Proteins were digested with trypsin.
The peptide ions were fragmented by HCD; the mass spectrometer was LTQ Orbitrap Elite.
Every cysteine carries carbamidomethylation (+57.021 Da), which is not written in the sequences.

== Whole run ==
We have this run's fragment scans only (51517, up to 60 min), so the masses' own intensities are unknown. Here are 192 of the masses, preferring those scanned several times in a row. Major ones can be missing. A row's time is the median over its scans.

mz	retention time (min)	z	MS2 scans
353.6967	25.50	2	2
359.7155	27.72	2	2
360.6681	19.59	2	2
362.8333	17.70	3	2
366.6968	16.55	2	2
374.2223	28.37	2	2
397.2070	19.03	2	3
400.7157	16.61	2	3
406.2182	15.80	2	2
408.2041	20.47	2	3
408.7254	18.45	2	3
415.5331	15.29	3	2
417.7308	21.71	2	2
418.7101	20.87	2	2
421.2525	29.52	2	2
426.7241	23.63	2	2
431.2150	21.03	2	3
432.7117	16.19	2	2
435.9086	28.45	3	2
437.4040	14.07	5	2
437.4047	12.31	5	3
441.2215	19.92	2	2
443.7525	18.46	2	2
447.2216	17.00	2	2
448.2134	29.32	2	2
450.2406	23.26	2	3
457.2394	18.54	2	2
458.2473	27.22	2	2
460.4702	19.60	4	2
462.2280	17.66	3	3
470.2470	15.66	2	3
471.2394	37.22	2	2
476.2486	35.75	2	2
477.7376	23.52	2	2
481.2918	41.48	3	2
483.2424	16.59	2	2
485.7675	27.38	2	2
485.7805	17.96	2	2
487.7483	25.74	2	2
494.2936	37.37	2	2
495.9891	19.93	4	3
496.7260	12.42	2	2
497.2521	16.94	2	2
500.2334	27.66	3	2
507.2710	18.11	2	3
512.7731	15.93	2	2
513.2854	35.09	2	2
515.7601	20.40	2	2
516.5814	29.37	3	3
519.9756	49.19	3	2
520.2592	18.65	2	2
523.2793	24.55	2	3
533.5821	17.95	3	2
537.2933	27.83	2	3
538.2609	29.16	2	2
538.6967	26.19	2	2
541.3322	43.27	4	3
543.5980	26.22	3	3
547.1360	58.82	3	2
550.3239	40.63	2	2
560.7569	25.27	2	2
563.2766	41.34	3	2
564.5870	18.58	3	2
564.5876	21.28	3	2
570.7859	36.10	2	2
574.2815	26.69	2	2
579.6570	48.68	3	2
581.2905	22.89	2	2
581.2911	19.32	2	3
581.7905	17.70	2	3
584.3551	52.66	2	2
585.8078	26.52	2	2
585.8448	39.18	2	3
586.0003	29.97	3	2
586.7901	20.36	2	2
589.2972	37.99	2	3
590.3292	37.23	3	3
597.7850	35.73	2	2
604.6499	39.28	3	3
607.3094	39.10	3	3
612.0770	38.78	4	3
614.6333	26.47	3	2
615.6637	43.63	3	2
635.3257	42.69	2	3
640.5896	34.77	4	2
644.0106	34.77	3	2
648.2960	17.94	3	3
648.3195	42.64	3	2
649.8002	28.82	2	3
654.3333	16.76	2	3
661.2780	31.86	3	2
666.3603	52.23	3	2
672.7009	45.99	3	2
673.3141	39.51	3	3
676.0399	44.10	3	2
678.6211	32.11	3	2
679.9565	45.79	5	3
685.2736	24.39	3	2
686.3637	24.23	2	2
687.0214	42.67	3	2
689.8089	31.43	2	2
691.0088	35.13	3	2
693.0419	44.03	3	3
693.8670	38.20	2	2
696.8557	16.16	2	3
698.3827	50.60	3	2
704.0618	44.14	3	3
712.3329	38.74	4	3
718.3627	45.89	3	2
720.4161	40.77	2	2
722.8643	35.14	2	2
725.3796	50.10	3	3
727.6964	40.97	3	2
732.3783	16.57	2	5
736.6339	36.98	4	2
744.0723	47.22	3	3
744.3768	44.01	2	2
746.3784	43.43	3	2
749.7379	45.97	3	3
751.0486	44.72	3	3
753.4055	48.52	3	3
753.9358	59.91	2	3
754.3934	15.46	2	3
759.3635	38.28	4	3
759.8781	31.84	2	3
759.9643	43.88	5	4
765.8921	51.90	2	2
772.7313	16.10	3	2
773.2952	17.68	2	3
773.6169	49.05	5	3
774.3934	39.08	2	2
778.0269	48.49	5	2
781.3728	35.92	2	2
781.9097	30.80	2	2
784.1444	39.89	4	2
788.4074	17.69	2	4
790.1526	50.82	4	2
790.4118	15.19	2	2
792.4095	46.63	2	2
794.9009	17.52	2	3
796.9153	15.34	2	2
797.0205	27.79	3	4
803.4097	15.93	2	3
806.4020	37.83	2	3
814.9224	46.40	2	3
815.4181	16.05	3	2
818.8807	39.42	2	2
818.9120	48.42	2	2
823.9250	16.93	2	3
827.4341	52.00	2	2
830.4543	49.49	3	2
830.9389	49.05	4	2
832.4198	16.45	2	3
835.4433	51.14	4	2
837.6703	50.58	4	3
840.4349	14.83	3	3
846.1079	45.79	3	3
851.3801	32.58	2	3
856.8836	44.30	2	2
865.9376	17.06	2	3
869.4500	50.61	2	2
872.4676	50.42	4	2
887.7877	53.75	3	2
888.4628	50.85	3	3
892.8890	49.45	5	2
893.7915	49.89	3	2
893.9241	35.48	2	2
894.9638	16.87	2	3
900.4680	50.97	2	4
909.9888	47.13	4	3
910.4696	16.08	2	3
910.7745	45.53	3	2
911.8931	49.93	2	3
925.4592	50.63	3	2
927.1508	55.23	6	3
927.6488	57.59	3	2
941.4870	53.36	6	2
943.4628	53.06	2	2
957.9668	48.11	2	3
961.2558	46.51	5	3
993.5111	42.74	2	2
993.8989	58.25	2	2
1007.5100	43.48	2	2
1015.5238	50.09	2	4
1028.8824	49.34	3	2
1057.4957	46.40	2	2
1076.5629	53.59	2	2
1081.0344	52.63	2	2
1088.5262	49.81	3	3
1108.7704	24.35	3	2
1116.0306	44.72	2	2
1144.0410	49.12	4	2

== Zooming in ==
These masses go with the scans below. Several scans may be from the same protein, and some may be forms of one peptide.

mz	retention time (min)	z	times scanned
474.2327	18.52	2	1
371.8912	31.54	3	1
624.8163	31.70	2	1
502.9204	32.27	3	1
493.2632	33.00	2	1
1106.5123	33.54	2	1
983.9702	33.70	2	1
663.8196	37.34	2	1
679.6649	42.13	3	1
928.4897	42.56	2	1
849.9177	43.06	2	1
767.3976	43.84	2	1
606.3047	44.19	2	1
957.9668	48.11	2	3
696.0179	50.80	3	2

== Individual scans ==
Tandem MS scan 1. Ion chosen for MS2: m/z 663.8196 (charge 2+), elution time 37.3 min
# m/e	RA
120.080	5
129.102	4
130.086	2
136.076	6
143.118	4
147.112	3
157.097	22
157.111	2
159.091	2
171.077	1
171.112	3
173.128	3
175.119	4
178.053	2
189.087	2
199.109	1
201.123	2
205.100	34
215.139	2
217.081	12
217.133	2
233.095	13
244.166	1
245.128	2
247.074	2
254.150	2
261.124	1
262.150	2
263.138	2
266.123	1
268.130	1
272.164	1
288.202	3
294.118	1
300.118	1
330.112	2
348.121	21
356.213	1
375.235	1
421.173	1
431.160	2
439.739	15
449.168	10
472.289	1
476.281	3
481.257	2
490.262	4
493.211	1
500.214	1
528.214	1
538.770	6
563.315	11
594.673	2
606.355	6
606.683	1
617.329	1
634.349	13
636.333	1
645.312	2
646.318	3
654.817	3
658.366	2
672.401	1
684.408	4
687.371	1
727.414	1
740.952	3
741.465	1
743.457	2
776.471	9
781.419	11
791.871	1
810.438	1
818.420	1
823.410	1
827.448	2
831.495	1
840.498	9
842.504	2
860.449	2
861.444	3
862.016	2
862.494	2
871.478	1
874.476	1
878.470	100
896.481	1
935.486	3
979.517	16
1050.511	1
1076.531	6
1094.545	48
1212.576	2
Annotated peaks:
175.119 → y1 +R
262.150 → y2 +S
375.235 → y3 +I
476.281 → y4 +T
563.315 → y5 +S
634.349 → y6 +A
781.419 → y7 +F
878.470 → y8 +P
439.739 → y8++
979.517 → y9 +T
490.262 → y9++
1094.545 → y10 +D
233.095 → b2 +TM
348.121 → b3 +D
449.168 → b4 +T
617.329 → y6-NH3
861.444 → y8-NH3
481.257 → y9-H2O++
1076.531 → y10-H2O
538.770 → y10-H2O++
330.112 → b3-H2O
431.160 → b4-H2O
528.214 → b5-H2O
205.100 → a2
421.173 → a4
654.817 → prec-H2O++
171.077 → internal ST-H2O
171.112 → internal TP-CO
173.128 → internal IS-CO
189.087 → internal ST
199.109 → internal TP
201.123 → internal IS
215.139 → internal TI
217.081 → internal DT
217.133 → internal PF-CO
245.128 → internal PF
247.074 → internal MD
120.080 → Imm-F
Hits:
1. TMDTPFASTISR - 0.99

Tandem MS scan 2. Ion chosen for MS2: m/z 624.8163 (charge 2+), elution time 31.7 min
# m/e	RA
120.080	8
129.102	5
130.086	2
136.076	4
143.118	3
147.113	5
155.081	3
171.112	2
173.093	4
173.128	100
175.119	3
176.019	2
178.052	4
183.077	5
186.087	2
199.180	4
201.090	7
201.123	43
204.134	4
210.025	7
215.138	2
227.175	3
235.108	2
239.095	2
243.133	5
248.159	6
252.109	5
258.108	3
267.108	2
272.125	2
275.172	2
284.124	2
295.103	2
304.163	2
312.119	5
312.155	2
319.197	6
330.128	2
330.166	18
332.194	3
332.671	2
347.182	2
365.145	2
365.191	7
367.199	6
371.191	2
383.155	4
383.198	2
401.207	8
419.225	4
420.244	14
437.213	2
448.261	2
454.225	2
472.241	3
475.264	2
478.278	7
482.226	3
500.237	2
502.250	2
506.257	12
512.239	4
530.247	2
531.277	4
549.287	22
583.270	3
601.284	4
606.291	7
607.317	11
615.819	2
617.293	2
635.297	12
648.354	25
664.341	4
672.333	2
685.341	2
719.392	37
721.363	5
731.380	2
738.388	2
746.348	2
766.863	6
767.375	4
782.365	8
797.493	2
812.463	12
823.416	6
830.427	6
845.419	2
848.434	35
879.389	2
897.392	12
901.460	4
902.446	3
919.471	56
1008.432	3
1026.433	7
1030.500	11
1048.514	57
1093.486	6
Annotated peaks:
147.113 → y1 +K
248.159 → y2 +T
319.197 → y3 +A
420.244 → y4 +T
549.287 → y5 +E
648.354 → y6 +V
719.392 → y7 +A
848.434 → y8 +E
919.471 → y9 +A
1048.514 → y10 +E
201.123 → b2 +SL
330.166 → b3 +E
530.247 → b5 +AE
601.284 → b6 +A
129.102 → y1-H2O
130.086 → y1-NH3
531.277 → y5-H2O
830.427 → y8-H2O
901.460 → y9-H2O
902.446 → y9-NH3
1030.500 → y10-H2O
312.155 → b3-H2O
512.239 → b5-H2O
583.270 → b6-H2O
173.128 → a2
502.250 → a5
615.819 → prec-H2O++
143.118 → internal AV-CO
155.081 → internal TA-H2O
171.112 → internal AV
173.093 → internal TA
215.138 → internal LE-CO
243.133 → internal LE
272.125 → internal AEA
312.119 → internal EAE-H2O
330.128 → internal EAE
371.191 → internal AEAV
Hits:
1. SLEAEAVETATK - 0.99

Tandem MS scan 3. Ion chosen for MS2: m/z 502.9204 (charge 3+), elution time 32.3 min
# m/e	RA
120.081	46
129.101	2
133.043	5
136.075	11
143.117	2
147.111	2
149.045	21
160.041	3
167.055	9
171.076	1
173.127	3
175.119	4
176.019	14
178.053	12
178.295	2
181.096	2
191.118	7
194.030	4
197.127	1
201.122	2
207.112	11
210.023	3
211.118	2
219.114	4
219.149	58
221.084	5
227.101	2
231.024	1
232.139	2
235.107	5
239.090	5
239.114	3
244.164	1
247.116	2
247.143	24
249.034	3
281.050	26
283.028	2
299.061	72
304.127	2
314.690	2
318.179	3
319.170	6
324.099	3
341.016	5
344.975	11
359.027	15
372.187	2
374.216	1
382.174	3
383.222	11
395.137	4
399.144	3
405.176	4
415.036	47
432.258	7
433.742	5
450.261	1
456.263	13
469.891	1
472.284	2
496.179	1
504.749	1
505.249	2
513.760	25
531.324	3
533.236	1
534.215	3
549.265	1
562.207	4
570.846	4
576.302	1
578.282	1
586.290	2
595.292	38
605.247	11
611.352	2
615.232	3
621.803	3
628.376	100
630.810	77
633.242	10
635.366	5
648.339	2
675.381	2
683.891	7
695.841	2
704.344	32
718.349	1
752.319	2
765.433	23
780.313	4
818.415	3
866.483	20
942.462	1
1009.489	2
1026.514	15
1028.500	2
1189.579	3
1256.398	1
Annotated peaks:
175.119 → y1 +R
232.139 → y2 +G
319.170 → y3 +S
432.258 → y4 +L
531.324 → y5 +V
628.376 → y6 +P
314.690 → y6++
765.433 → y7 +H
383.222 → y7++
866.483 → y8 +T
433.742 → y8++
1026.514 → y9 +C
513.760 → y9++
1189.579 → y10 +Y
595.292 → y10++
630.810 → y11++ +A
704.344 → y12++ +F
247.143 → b2 +VF
318.179 → b3 +A
611.352 → y6-NH3
374.216 → y7-H2O++
1009.489 → y9-NH3
504.749 → y9-H2O++
505.249 → y9-NH3++
586.290 → y10-H2O++
621.803 → y11-H2O++
219.149 → a2
173.127 → internal LS-CO
191.118 → internal FA-CO
197.127 → internal PV
201.122 → internal LS
207.112 → internal AY-CO
211.118 → internal TH-CO
219.114 → internal FA
235.107 → internal AY
239.114 → internal TH
324.099 → internal YC
382.174 → internal FAY
395.137 → internal AYC
399.144 → internal CTH
562.207 → internal YCTH
120.081 → Imm-F
133.043 → Imm-C(cam)
136.075 → Imm-Y
Hits:
1. VFAYCTHPVLSGR - 0.99

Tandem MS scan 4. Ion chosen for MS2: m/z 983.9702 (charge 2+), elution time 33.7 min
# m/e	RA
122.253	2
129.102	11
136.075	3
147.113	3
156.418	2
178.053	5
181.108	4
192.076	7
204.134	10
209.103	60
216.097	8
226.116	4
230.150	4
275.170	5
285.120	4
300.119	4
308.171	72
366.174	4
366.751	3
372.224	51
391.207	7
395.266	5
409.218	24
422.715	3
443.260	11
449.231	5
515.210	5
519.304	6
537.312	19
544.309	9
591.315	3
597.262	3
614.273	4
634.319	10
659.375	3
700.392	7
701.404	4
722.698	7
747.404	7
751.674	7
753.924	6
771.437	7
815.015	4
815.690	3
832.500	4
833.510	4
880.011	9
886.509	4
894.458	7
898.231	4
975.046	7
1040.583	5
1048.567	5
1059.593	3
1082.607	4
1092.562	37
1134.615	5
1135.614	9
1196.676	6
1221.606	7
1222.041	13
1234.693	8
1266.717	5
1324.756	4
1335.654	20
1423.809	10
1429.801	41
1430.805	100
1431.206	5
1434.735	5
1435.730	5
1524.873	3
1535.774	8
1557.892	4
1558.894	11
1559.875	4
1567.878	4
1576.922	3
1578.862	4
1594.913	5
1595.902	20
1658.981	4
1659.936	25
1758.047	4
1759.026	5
Annotated peaks:
147.113 → y1 +K
449.231 → y4 +NTS
634.319 → y6 +NA
747.404 → y7 +I
894.458 → y8 +F
1092.562 → y10 +PT
1221.606 → y11 +E
1335.654 → y12 +N
1434.735 → y13 +V
1535.774 → y14 +T
216.097 → b2 +NT
129.102 → y1-H2O
285.120 → b3-H2O
515.210 → b5-H2O
614.273 → b6-H2O
1435.730 → y13 13C
Hits:
1. NTSETVNEPTFINANTSK - 0.90

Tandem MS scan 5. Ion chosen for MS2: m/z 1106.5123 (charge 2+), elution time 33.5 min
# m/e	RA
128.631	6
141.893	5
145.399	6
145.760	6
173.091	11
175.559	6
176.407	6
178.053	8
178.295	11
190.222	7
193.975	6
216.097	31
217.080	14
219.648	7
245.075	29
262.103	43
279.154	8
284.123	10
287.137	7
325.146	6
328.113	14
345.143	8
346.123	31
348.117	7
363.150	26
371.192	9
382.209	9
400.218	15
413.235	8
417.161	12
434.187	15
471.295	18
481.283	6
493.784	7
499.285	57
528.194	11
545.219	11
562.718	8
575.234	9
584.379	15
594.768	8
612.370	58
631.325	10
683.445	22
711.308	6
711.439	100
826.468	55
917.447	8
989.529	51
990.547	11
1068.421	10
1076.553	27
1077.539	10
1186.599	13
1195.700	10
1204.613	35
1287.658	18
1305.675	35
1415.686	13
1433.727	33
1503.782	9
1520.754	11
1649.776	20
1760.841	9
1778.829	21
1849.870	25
Annotated peaks:
262.103 → y2 +NE
363.150 → y3 +T
434.187 → y4 +A
400.218 → b4
499.285 → b5 +V
612.370 → b6 +L
711.439 → b7 +V
826.468 → b8 +D
989.529 → b9 +Y
1076.553 → b10 +S
1204.613 → b11 +Q
1305.675 → b12 +T
1433.727 → b13 +Q
1520.754 → b14 +S
1649.776 → b15 +E
1778.829 → b16 +E
1849.870 → b17 +A
245.075 → y2-NH3
345.143 → y3-H2O
346.123 → y3-NH3
417.161 → y4-NH3
545.219 → y5-H2O
382.209 → b4-H2O
481.283 → b5-H2O
1186.599 → b11-H2O
1287.658 → b12-H2O
1760.841 → b16-H2O
683.445 → a7
173.091 → internal AT
216.097 → internal SQ
217.080 → internal SE
287.137 → internal ATN
371.192 → internal AAEV
413.235 → internal AEVL
Hits:
1. KAAEVLVDYSQTQSEEATNE - 0.99

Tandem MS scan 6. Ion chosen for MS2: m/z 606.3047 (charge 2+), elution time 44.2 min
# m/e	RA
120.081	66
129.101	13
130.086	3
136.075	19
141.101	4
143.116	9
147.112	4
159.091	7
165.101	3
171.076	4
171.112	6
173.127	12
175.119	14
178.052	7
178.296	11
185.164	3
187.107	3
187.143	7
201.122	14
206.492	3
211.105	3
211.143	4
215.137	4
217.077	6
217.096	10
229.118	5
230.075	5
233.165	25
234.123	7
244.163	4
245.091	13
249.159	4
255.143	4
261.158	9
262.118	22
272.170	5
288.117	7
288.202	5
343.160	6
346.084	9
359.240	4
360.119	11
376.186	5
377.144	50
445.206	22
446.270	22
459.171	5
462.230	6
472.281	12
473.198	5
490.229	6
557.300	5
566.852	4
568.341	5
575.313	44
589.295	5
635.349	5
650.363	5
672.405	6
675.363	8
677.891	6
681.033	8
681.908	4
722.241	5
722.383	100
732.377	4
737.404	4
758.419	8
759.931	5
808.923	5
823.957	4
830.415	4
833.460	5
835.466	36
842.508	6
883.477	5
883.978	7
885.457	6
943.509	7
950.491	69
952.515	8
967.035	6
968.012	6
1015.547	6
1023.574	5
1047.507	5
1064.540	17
Annotated peaks:
175.119 → y1 +R
288.202 → y2 +L
359.240 → y3 +A
446.270 → y4 +S
575.313 → y5 +E
722.383 → y6 +F
835.466 → y7 +L
950.491 → y8 +D
1064.540 → y9 +N
262.118 → b2 +FN
377.144 → b3 +D
490.229 → b4 +L
557.300 → y5-H2O
1047.507 → y9-NH3
245.091 → b2-NH3
360.119 → b3-NH3
473.198 → b4-NH3
234.123 → a2
201.122 → internal DL-CO
229.118 → internal DL
230.075 → internal ND
233.165 → internal LF-CO
261.158 → internal LF
288.117 → internal ESA
343.160 → internal NDL
376.186 → internal DLF
120.081 → Imm-F
Hits:
1. FNDLFESALR - 0.99

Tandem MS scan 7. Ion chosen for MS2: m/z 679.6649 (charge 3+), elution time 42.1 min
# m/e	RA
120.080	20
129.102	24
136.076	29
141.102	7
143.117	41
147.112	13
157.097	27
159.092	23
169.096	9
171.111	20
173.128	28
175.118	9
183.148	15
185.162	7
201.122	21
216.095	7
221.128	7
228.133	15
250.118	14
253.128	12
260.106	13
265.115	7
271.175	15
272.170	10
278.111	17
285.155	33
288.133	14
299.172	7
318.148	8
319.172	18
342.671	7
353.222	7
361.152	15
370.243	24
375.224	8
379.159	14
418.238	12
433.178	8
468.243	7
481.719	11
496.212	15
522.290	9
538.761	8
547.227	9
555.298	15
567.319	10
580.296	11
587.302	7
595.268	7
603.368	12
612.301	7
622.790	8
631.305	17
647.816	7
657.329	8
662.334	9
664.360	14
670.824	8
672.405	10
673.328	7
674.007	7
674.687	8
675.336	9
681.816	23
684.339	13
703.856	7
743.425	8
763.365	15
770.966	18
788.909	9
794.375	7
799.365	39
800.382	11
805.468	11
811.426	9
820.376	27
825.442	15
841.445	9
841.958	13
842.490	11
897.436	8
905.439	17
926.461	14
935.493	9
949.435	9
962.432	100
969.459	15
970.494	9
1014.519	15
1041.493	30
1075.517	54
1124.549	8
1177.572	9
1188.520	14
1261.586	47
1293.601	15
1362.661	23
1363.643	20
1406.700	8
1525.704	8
Annotated peaks:
175.118 → y1 +R
319.172 → y3 +GS
418.238 → y4 +V
555.298 → y5 +H
684.339 → y6 +E
342.671 → y6++
799.365 → y7 +D
962.432 → y8 +Y
481.719 → y8++
1075.517 → y9 +I
1261.586 → y10 +W
631.305 → y10++
1362.661 → y11 +T
681.816 → y11++
1525.704 → y12 +Y
763.365 → y12++
820.376 → y13++ +N
905.439 → y15++ +GI
969.459 → y17++ +GA
157.097 → b2 +VG
228.133 → b3 +A
285.155 → b4 +G
675.336 → b7 +INY
622.790 → y10-NH3++
657.329 → b7-H2O
129.102 → a2
143.117 → internal GI-CO
171.111 → internal GI
250.118 → internal NY-CO
278.111 → internal NY
288.133 → internal TW
299.172 → internal GAGI
361.152 → internal NYT-H2O
379.159 → internal NYT
136.076 → Imm-Y
159.092 → Imm-W
Hits:
1. VGAGINYTWIYDEHVGSR - 0.99

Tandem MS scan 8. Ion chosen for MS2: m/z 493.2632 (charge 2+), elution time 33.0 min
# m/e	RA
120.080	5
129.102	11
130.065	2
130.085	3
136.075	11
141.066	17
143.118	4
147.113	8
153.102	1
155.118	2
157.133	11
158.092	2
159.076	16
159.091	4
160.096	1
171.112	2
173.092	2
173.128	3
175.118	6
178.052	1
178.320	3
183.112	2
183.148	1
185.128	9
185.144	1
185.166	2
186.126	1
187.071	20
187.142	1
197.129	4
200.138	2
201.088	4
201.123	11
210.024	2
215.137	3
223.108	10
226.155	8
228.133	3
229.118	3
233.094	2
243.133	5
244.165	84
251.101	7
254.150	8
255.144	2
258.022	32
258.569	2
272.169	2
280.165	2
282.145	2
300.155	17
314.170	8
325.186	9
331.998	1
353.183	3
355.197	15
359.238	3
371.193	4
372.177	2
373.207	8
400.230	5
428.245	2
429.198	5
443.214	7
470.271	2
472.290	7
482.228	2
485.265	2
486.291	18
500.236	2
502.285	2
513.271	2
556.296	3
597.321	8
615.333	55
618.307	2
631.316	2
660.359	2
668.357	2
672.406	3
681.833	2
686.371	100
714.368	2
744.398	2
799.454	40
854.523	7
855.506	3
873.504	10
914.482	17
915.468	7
Annotated peaks:
147.113 → y1 +K
244.165 → y2 +P
373.207 → y3 +E
486.291 → y4 +L
615.333 → y5 +E
686.371 → y6 +A
799.454 → y7 +L
400.230 → y7++
914.482 → y8 +D
187.071 → b2 +AD
300.155 → b3 +L
371.193 → b4 +A
500.236 → b5 +E
129.102 → y1-H2O
130.085 → y1-NH3
226.155 → y2-H2O
355.197 → y3-H2O
597.321 → y5-H2O
668.357 → y6-H2O
282.145 → b3-H2O
353.183 → b4-H2O
482.228 → b5-H2O
159.076 → a2
157.133 → internal LA-CO
173.092 → internal AE-CO
185.128 → internal LA
201.088 → internal AE
201.123 → internal DL-CO
215.137 → internal EL-CO
229.118 → internal DL
243.133 → internal EL
314.170 → internal LAE
372.177 → internal ELE
429.198 → internal DLAE
443.214 → internal AELE
Hits:
1. ADLAELEPK - 0.99

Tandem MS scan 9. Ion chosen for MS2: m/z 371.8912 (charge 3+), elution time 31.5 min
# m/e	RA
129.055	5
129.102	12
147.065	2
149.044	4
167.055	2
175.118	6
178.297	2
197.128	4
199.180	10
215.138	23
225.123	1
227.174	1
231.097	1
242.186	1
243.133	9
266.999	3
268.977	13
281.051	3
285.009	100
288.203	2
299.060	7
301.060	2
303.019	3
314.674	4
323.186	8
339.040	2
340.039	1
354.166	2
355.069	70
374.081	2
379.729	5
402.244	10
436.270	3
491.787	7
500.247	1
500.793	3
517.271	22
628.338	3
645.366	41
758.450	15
Annotated peaks:
175.118 → y1 +R
288.203 → y2 +I
402.244 → y3 +N
517.271 → y4 +D
645.366 → y5 +K
323.186 → y5++
758.450 → y6 +I
379.729 → y6++
436.270 → y7++ +L
500.793 → y8++ +E
243.133 → b2 +LE
500.247 → y4-NH3
628.338 → y5-NH3
314.674 → y5-NH3++
491.787 → y8-H2O++
225.123 → b2-H2O
215.138 → a2
Hits:
1. LELIKDNIR - 0.99

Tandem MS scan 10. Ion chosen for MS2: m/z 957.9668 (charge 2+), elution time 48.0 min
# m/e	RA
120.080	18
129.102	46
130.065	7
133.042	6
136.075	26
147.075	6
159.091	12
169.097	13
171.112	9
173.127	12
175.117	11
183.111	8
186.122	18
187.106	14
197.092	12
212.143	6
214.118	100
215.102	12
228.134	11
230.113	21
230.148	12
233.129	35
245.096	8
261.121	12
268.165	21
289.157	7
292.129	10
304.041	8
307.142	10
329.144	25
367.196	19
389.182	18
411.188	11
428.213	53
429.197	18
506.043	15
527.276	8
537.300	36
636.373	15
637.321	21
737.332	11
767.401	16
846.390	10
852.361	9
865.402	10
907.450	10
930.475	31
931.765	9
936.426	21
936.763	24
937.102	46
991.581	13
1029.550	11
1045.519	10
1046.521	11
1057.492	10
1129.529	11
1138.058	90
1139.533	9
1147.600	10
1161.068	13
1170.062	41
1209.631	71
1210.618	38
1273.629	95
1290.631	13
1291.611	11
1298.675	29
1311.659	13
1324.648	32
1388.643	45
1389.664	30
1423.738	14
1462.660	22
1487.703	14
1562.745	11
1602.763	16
Annotated peaks:
367.196 → y3 +GYK
537.300 → y5 +GI
636.373 → y6 +V
767.401 → y7 +M
930.475 → y8 +Y
1029.550 → y9 +V
1273.629 → y11 +PM[+15.9949]
637.321 → y11++
1388.643 → y12 +D
1487.703 → y13 +V
1602.763 → y14 +D
214.118 → b2 +VN
428.213 → b4 +VD
527.276 → b5 +V
129.102 → y1-H2O
1209.631 → y11-CH4SO
1324.648 → y12-CH4SO
197.092 → b2-NH3
411.188 → b4-NH3
186.122 → a2
228.134 → internal GIG
329.144 → internal NVD
429.197 → internal VDVD
737.332 → internal PM[+15.9949]VYMV
136.075 → Imm-Y
Hits:
1. VNVDVDPM[+15.9949]VYMVGIGYK - 0.99

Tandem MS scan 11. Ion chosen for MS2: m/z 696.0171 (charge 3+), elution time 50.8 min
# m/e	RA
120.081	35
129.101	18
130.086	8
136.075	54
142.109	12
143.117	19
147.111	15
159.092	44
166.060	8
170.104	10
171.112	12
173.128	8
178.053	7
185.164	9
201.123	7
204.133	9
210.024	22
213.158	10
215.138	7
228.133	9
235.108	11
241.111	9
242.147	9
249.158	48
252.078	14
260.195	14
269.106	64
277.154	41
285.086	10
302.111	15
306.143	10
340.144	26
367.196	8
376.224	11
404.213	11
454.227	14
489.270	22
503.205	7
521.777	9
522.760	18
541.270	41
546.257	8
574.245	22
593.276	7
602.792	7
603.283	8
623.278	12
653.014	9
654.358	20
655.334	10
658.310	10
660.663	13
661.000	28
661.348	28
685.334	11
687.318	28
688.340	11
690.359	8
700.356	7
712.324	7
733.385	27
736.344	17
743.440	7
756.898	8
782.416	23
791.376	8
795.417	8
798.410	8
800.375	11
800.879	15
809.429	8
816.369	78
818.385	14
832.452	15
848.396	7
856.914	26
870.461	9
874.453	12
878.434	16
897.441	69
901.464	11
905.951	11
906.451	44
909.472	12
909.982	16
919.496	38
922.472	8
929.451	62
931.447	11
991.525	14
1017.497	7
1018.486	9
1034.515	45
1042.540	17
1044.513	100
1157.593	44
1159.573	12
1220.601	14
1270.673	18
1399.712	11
Annotated peaks: none made
Hits: none found

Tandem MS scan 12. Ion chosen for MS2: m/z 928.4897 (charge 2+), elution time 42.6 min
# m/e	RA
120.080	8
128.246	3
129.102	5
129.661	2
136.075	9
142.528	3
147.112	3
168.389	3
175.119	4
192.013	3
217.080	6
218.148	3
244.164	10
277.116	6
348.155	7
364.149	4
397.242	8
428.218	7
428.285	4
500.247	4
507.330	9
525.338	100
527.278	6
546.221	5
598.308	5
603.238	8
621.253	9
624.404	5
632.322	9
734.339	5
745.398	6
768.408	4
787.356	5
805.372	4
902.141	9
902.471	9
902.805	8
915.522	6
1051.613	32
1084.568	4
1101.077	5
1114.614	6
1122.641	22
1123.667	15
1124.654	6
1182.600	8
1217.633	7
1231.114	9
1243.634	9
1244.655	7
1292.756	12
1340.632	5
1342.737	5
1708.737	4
Annotated peaks:
147.112 → y1 +K
218.148 → y2 +A
632.322 → y6
745.398 → y7 +I
915.522 → y9 +GI
1114.614 → y11 +AQ
1243.634 → y12 +E
1342.737 → y13 +V
129.102 → y1-H2O
244.164 → a3
Hits:
1. IGTNQVEAQGIIGDIEAK - 0.90

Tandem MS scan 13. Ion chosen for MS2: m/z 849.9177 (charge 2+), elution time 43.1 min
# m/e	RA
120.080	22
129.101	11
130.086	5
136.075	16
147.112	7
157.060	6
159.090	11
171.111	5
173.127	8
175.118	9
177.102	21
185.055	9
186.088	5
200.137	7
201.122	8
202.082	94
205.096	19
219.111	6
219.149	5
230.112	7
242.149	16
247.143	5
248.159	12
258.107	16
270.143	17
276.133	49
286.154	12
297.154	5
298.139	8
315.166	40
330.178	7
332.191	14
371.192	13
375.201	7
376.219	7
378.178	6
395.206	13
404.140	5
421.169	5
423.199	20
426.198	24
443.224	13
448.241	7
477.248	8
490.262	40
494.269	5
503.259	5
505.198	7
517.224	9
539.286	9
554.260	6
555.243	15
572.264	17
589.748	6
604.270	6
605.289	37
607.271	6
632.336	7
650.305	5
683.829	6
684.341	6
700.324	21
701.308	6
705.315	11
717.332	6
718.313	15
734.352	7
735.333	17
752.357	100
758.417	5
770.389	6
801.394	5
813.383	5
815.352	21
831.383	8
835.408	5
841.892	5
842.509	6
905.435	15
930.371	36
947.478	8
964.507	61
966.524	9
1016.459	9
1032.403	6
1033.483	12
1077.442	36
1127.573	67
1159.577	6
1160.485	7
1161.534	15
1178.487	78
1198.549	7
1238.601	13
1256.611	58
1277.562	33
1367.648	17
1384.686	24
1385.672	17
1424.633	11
Annotated peaks:
147.112 → y1 +K
248.159 → y2 +T
376.219 → y3 +Q
490.262 → y4 +N
605.289 → y5 +D
752.357 → y6 +F
964.507 → y8 +LV
1127.573 → y9 +Y
1256.611 → y10 +E
1384.686 → y11 +Q
202.082 → b2 +SN
315.166 → b3 +L
443.224 → b4 +Q
572.264 → b5 +E
735.333 → b6 +Y
947.478 → b8 +LV
129.101 → y1-H2O
130.086 → y1-NH3
734.352 → y6-H2O
1238.601 → y10-H2O
1367.648 → y11-NH3
683.829 → y11-H2O++
185.055 → b2-NH3
297.154 → b3-H2O
298.139 → b3-NH3
426.198 → b4-NH3
554.260 → b5-H2O
555.243 → b5-NH3
831.383 → b7-NH3
219.149 → internal VF-CO
230.112 → internal QT
242.149 → internal LQ
247.143 → internal VF
258.107 → internal QE
371.192 → internal LQE
421.169 → internal QEY
120.080 → Imm-F
136.075 → Imm-Y
Hits:
1. SNLQEYLVFDNQTK - 0.99

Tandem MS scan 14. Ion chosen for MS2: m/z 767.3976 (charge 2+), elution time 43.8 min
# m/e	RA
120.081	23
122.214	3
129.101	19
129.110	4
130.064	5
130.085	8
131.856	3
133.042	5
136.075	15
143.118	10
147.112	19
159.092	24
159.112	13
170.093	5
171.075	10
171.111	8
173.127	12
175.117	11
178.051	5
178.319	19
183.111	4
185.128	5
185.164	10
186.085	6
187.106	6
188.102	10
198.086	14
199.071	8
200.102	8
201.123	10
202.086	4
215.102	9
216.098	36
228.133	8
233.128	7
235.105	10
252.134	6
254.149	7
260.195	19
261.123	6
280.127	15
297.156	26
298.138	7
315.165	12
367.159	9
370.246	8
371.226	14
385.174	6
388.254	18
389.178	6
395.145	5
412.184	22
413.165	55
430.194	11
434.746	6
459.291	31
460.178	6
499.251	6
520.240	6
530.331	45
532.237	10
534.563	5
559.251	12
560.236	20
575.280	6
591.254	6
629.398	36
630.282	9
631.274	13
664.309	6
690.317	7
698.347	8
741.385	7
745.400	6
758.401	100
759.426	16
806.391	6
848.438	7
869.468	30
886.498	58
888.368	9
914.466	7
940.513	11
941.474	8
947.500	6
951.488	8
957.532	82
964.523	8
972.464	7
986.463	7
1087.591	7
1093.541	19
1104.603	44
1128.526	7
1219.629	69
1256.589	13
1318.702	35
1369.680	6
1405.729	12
Annotated peaks:
147.112 → y1 +K
260.195 → y2 +I
388.254 → y3 +Q
459.291 → y4 +A
530.331 → y5 +A
629.398 → y6 +V
886.498 → y8 +QE
957.532 → y9 +A
1104.603 → y10 +F
1219.629 → y11 +D
1318.702 → y12 +V
1405.729 → y13 +S
216.098 → b2 +QS
315.165 → b3 +V
430.194 → b4 +D
129.101 → y1-H2O
130.085 → y1-NH3
370.246 → y3-H2O
371.226 → y3-NH3
869.468 → y8-NH3
434.746 → y8-H2O++
940.513 → y9-NH3
198.086 → b2-H2O
199.071 → b2-NH3
297.156 → b3-H2O
298.138 → b3-NH3
412.184 → b4-H2O
413.165 → b4-NH3
559.251 → b5-H2O
560.236 → b5-NH3
630.282 → b6-H2O
631.274 → b6-NH3
888.368 → b8-NH3
986.463 → b9-H2O
1128.526 → b11-H2O
1256.589 → b12-H2O
1369.680 → b13-H2O
188.102 → a2
143.118 → internal VA-CO
159.112 → internal SV-CO
171.111 → internal VA
187.106 → internal SV
200.102 → internal AQ
215.102 → internal VD
120.081 → Imm-F
Hits:
1. QSVDFAQEVAAQIK - 0.99

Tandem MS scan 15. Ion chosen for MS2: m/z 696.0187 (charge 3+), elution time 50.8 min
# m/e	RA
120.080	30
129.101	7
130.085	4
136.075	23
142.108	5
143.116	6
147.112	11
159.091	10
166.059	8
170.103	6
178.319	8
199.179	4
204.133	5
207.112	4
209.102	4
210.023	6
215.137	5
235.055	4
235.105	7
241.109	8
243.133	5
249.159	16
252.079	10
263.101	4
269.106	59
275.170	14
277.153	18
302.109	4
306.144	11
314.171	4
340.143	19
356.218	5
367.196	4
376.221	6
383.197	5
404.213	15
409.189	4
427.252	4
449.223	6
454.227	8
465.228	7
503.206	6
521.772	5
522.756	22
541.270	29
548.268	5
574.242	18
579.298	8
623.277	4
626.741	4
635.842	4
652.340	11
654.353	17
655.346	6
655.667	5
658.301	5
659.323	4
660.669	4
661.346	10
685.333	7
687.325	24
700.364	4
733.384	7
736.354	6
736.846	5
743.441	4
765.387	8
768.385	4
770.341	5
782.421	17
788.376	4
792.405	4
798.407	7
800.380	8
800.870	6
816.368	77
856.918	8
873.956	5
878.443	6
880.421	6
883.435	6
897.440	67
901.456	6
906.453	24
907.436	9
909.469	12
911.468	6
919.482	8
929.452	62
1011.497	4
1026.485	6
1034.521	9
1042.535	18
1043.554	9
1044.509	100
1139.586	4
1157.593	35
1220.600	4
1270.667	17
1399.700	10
Annotated peaks: none made
Hits: unknown

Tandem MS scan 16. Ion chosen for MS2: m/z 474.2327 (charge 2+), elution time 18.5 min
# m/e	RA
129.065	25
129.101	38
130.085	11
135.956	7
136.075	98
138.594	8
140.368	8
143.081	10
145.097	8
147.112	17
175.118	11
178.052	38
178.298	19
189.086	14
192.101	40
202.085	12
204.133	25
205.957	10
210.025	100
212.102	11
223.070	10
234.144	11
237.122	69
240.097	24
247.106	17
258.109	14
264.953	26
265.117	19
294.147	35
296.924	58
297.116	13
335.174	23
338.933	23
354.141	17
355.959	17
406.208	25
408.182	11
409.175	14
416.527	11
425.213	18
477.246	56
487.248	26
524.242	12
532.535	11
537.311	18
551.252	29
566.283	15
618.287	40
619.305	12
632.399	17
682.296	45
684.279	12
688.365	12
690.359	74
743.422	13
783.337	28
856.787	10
Annotated peaks:
147.112 → y1 +K
204.133 → y2 +G
335.174 → y3 +M
406.208 → y4 +A
477.246 → y5 +A
690.359 → y8 +GGV
258.109 → b2 +EQ
129.101 → y1-H2O
130.085 → y1-NH3
240.097 → b2-H2O
297.116 → b3-H2O
354.141 → b4-H2O
524.242 → b6-H2O
783.337 → b9-H2O
Hits:
1. EQGGVAAMGK - 0.99

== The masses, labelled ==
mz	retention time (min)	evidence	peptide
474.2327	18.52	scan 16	EQGGVAAMGK
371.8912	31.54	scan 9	LELIKDNIR
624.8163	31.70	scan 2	SLEAEAVETATK
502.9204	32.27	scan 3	VFAYCTHPVLSGR
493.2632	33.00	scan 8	ADLAELEPK
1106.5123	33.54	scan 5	KAAEVLVDYSQTQSEEATNE
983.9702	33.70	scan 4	NTSETVNEPTFINANTSK
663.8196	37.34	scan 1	TMDTPFASTISR
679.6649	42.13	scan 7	VGAGINYTWIYDEHVGSR
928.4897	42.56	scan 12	IGTNQVEAQGIIGDIEAK
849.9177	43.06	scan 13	SNLQEYLVFDNQTK
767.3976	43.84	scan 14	QSVDFAQEVAAQIK
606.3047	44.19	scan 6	FNDLFESALR
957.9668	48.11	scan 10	VNVDVDPM[+15.9949]VYMVGIGYK
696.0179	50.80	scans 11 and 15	unknown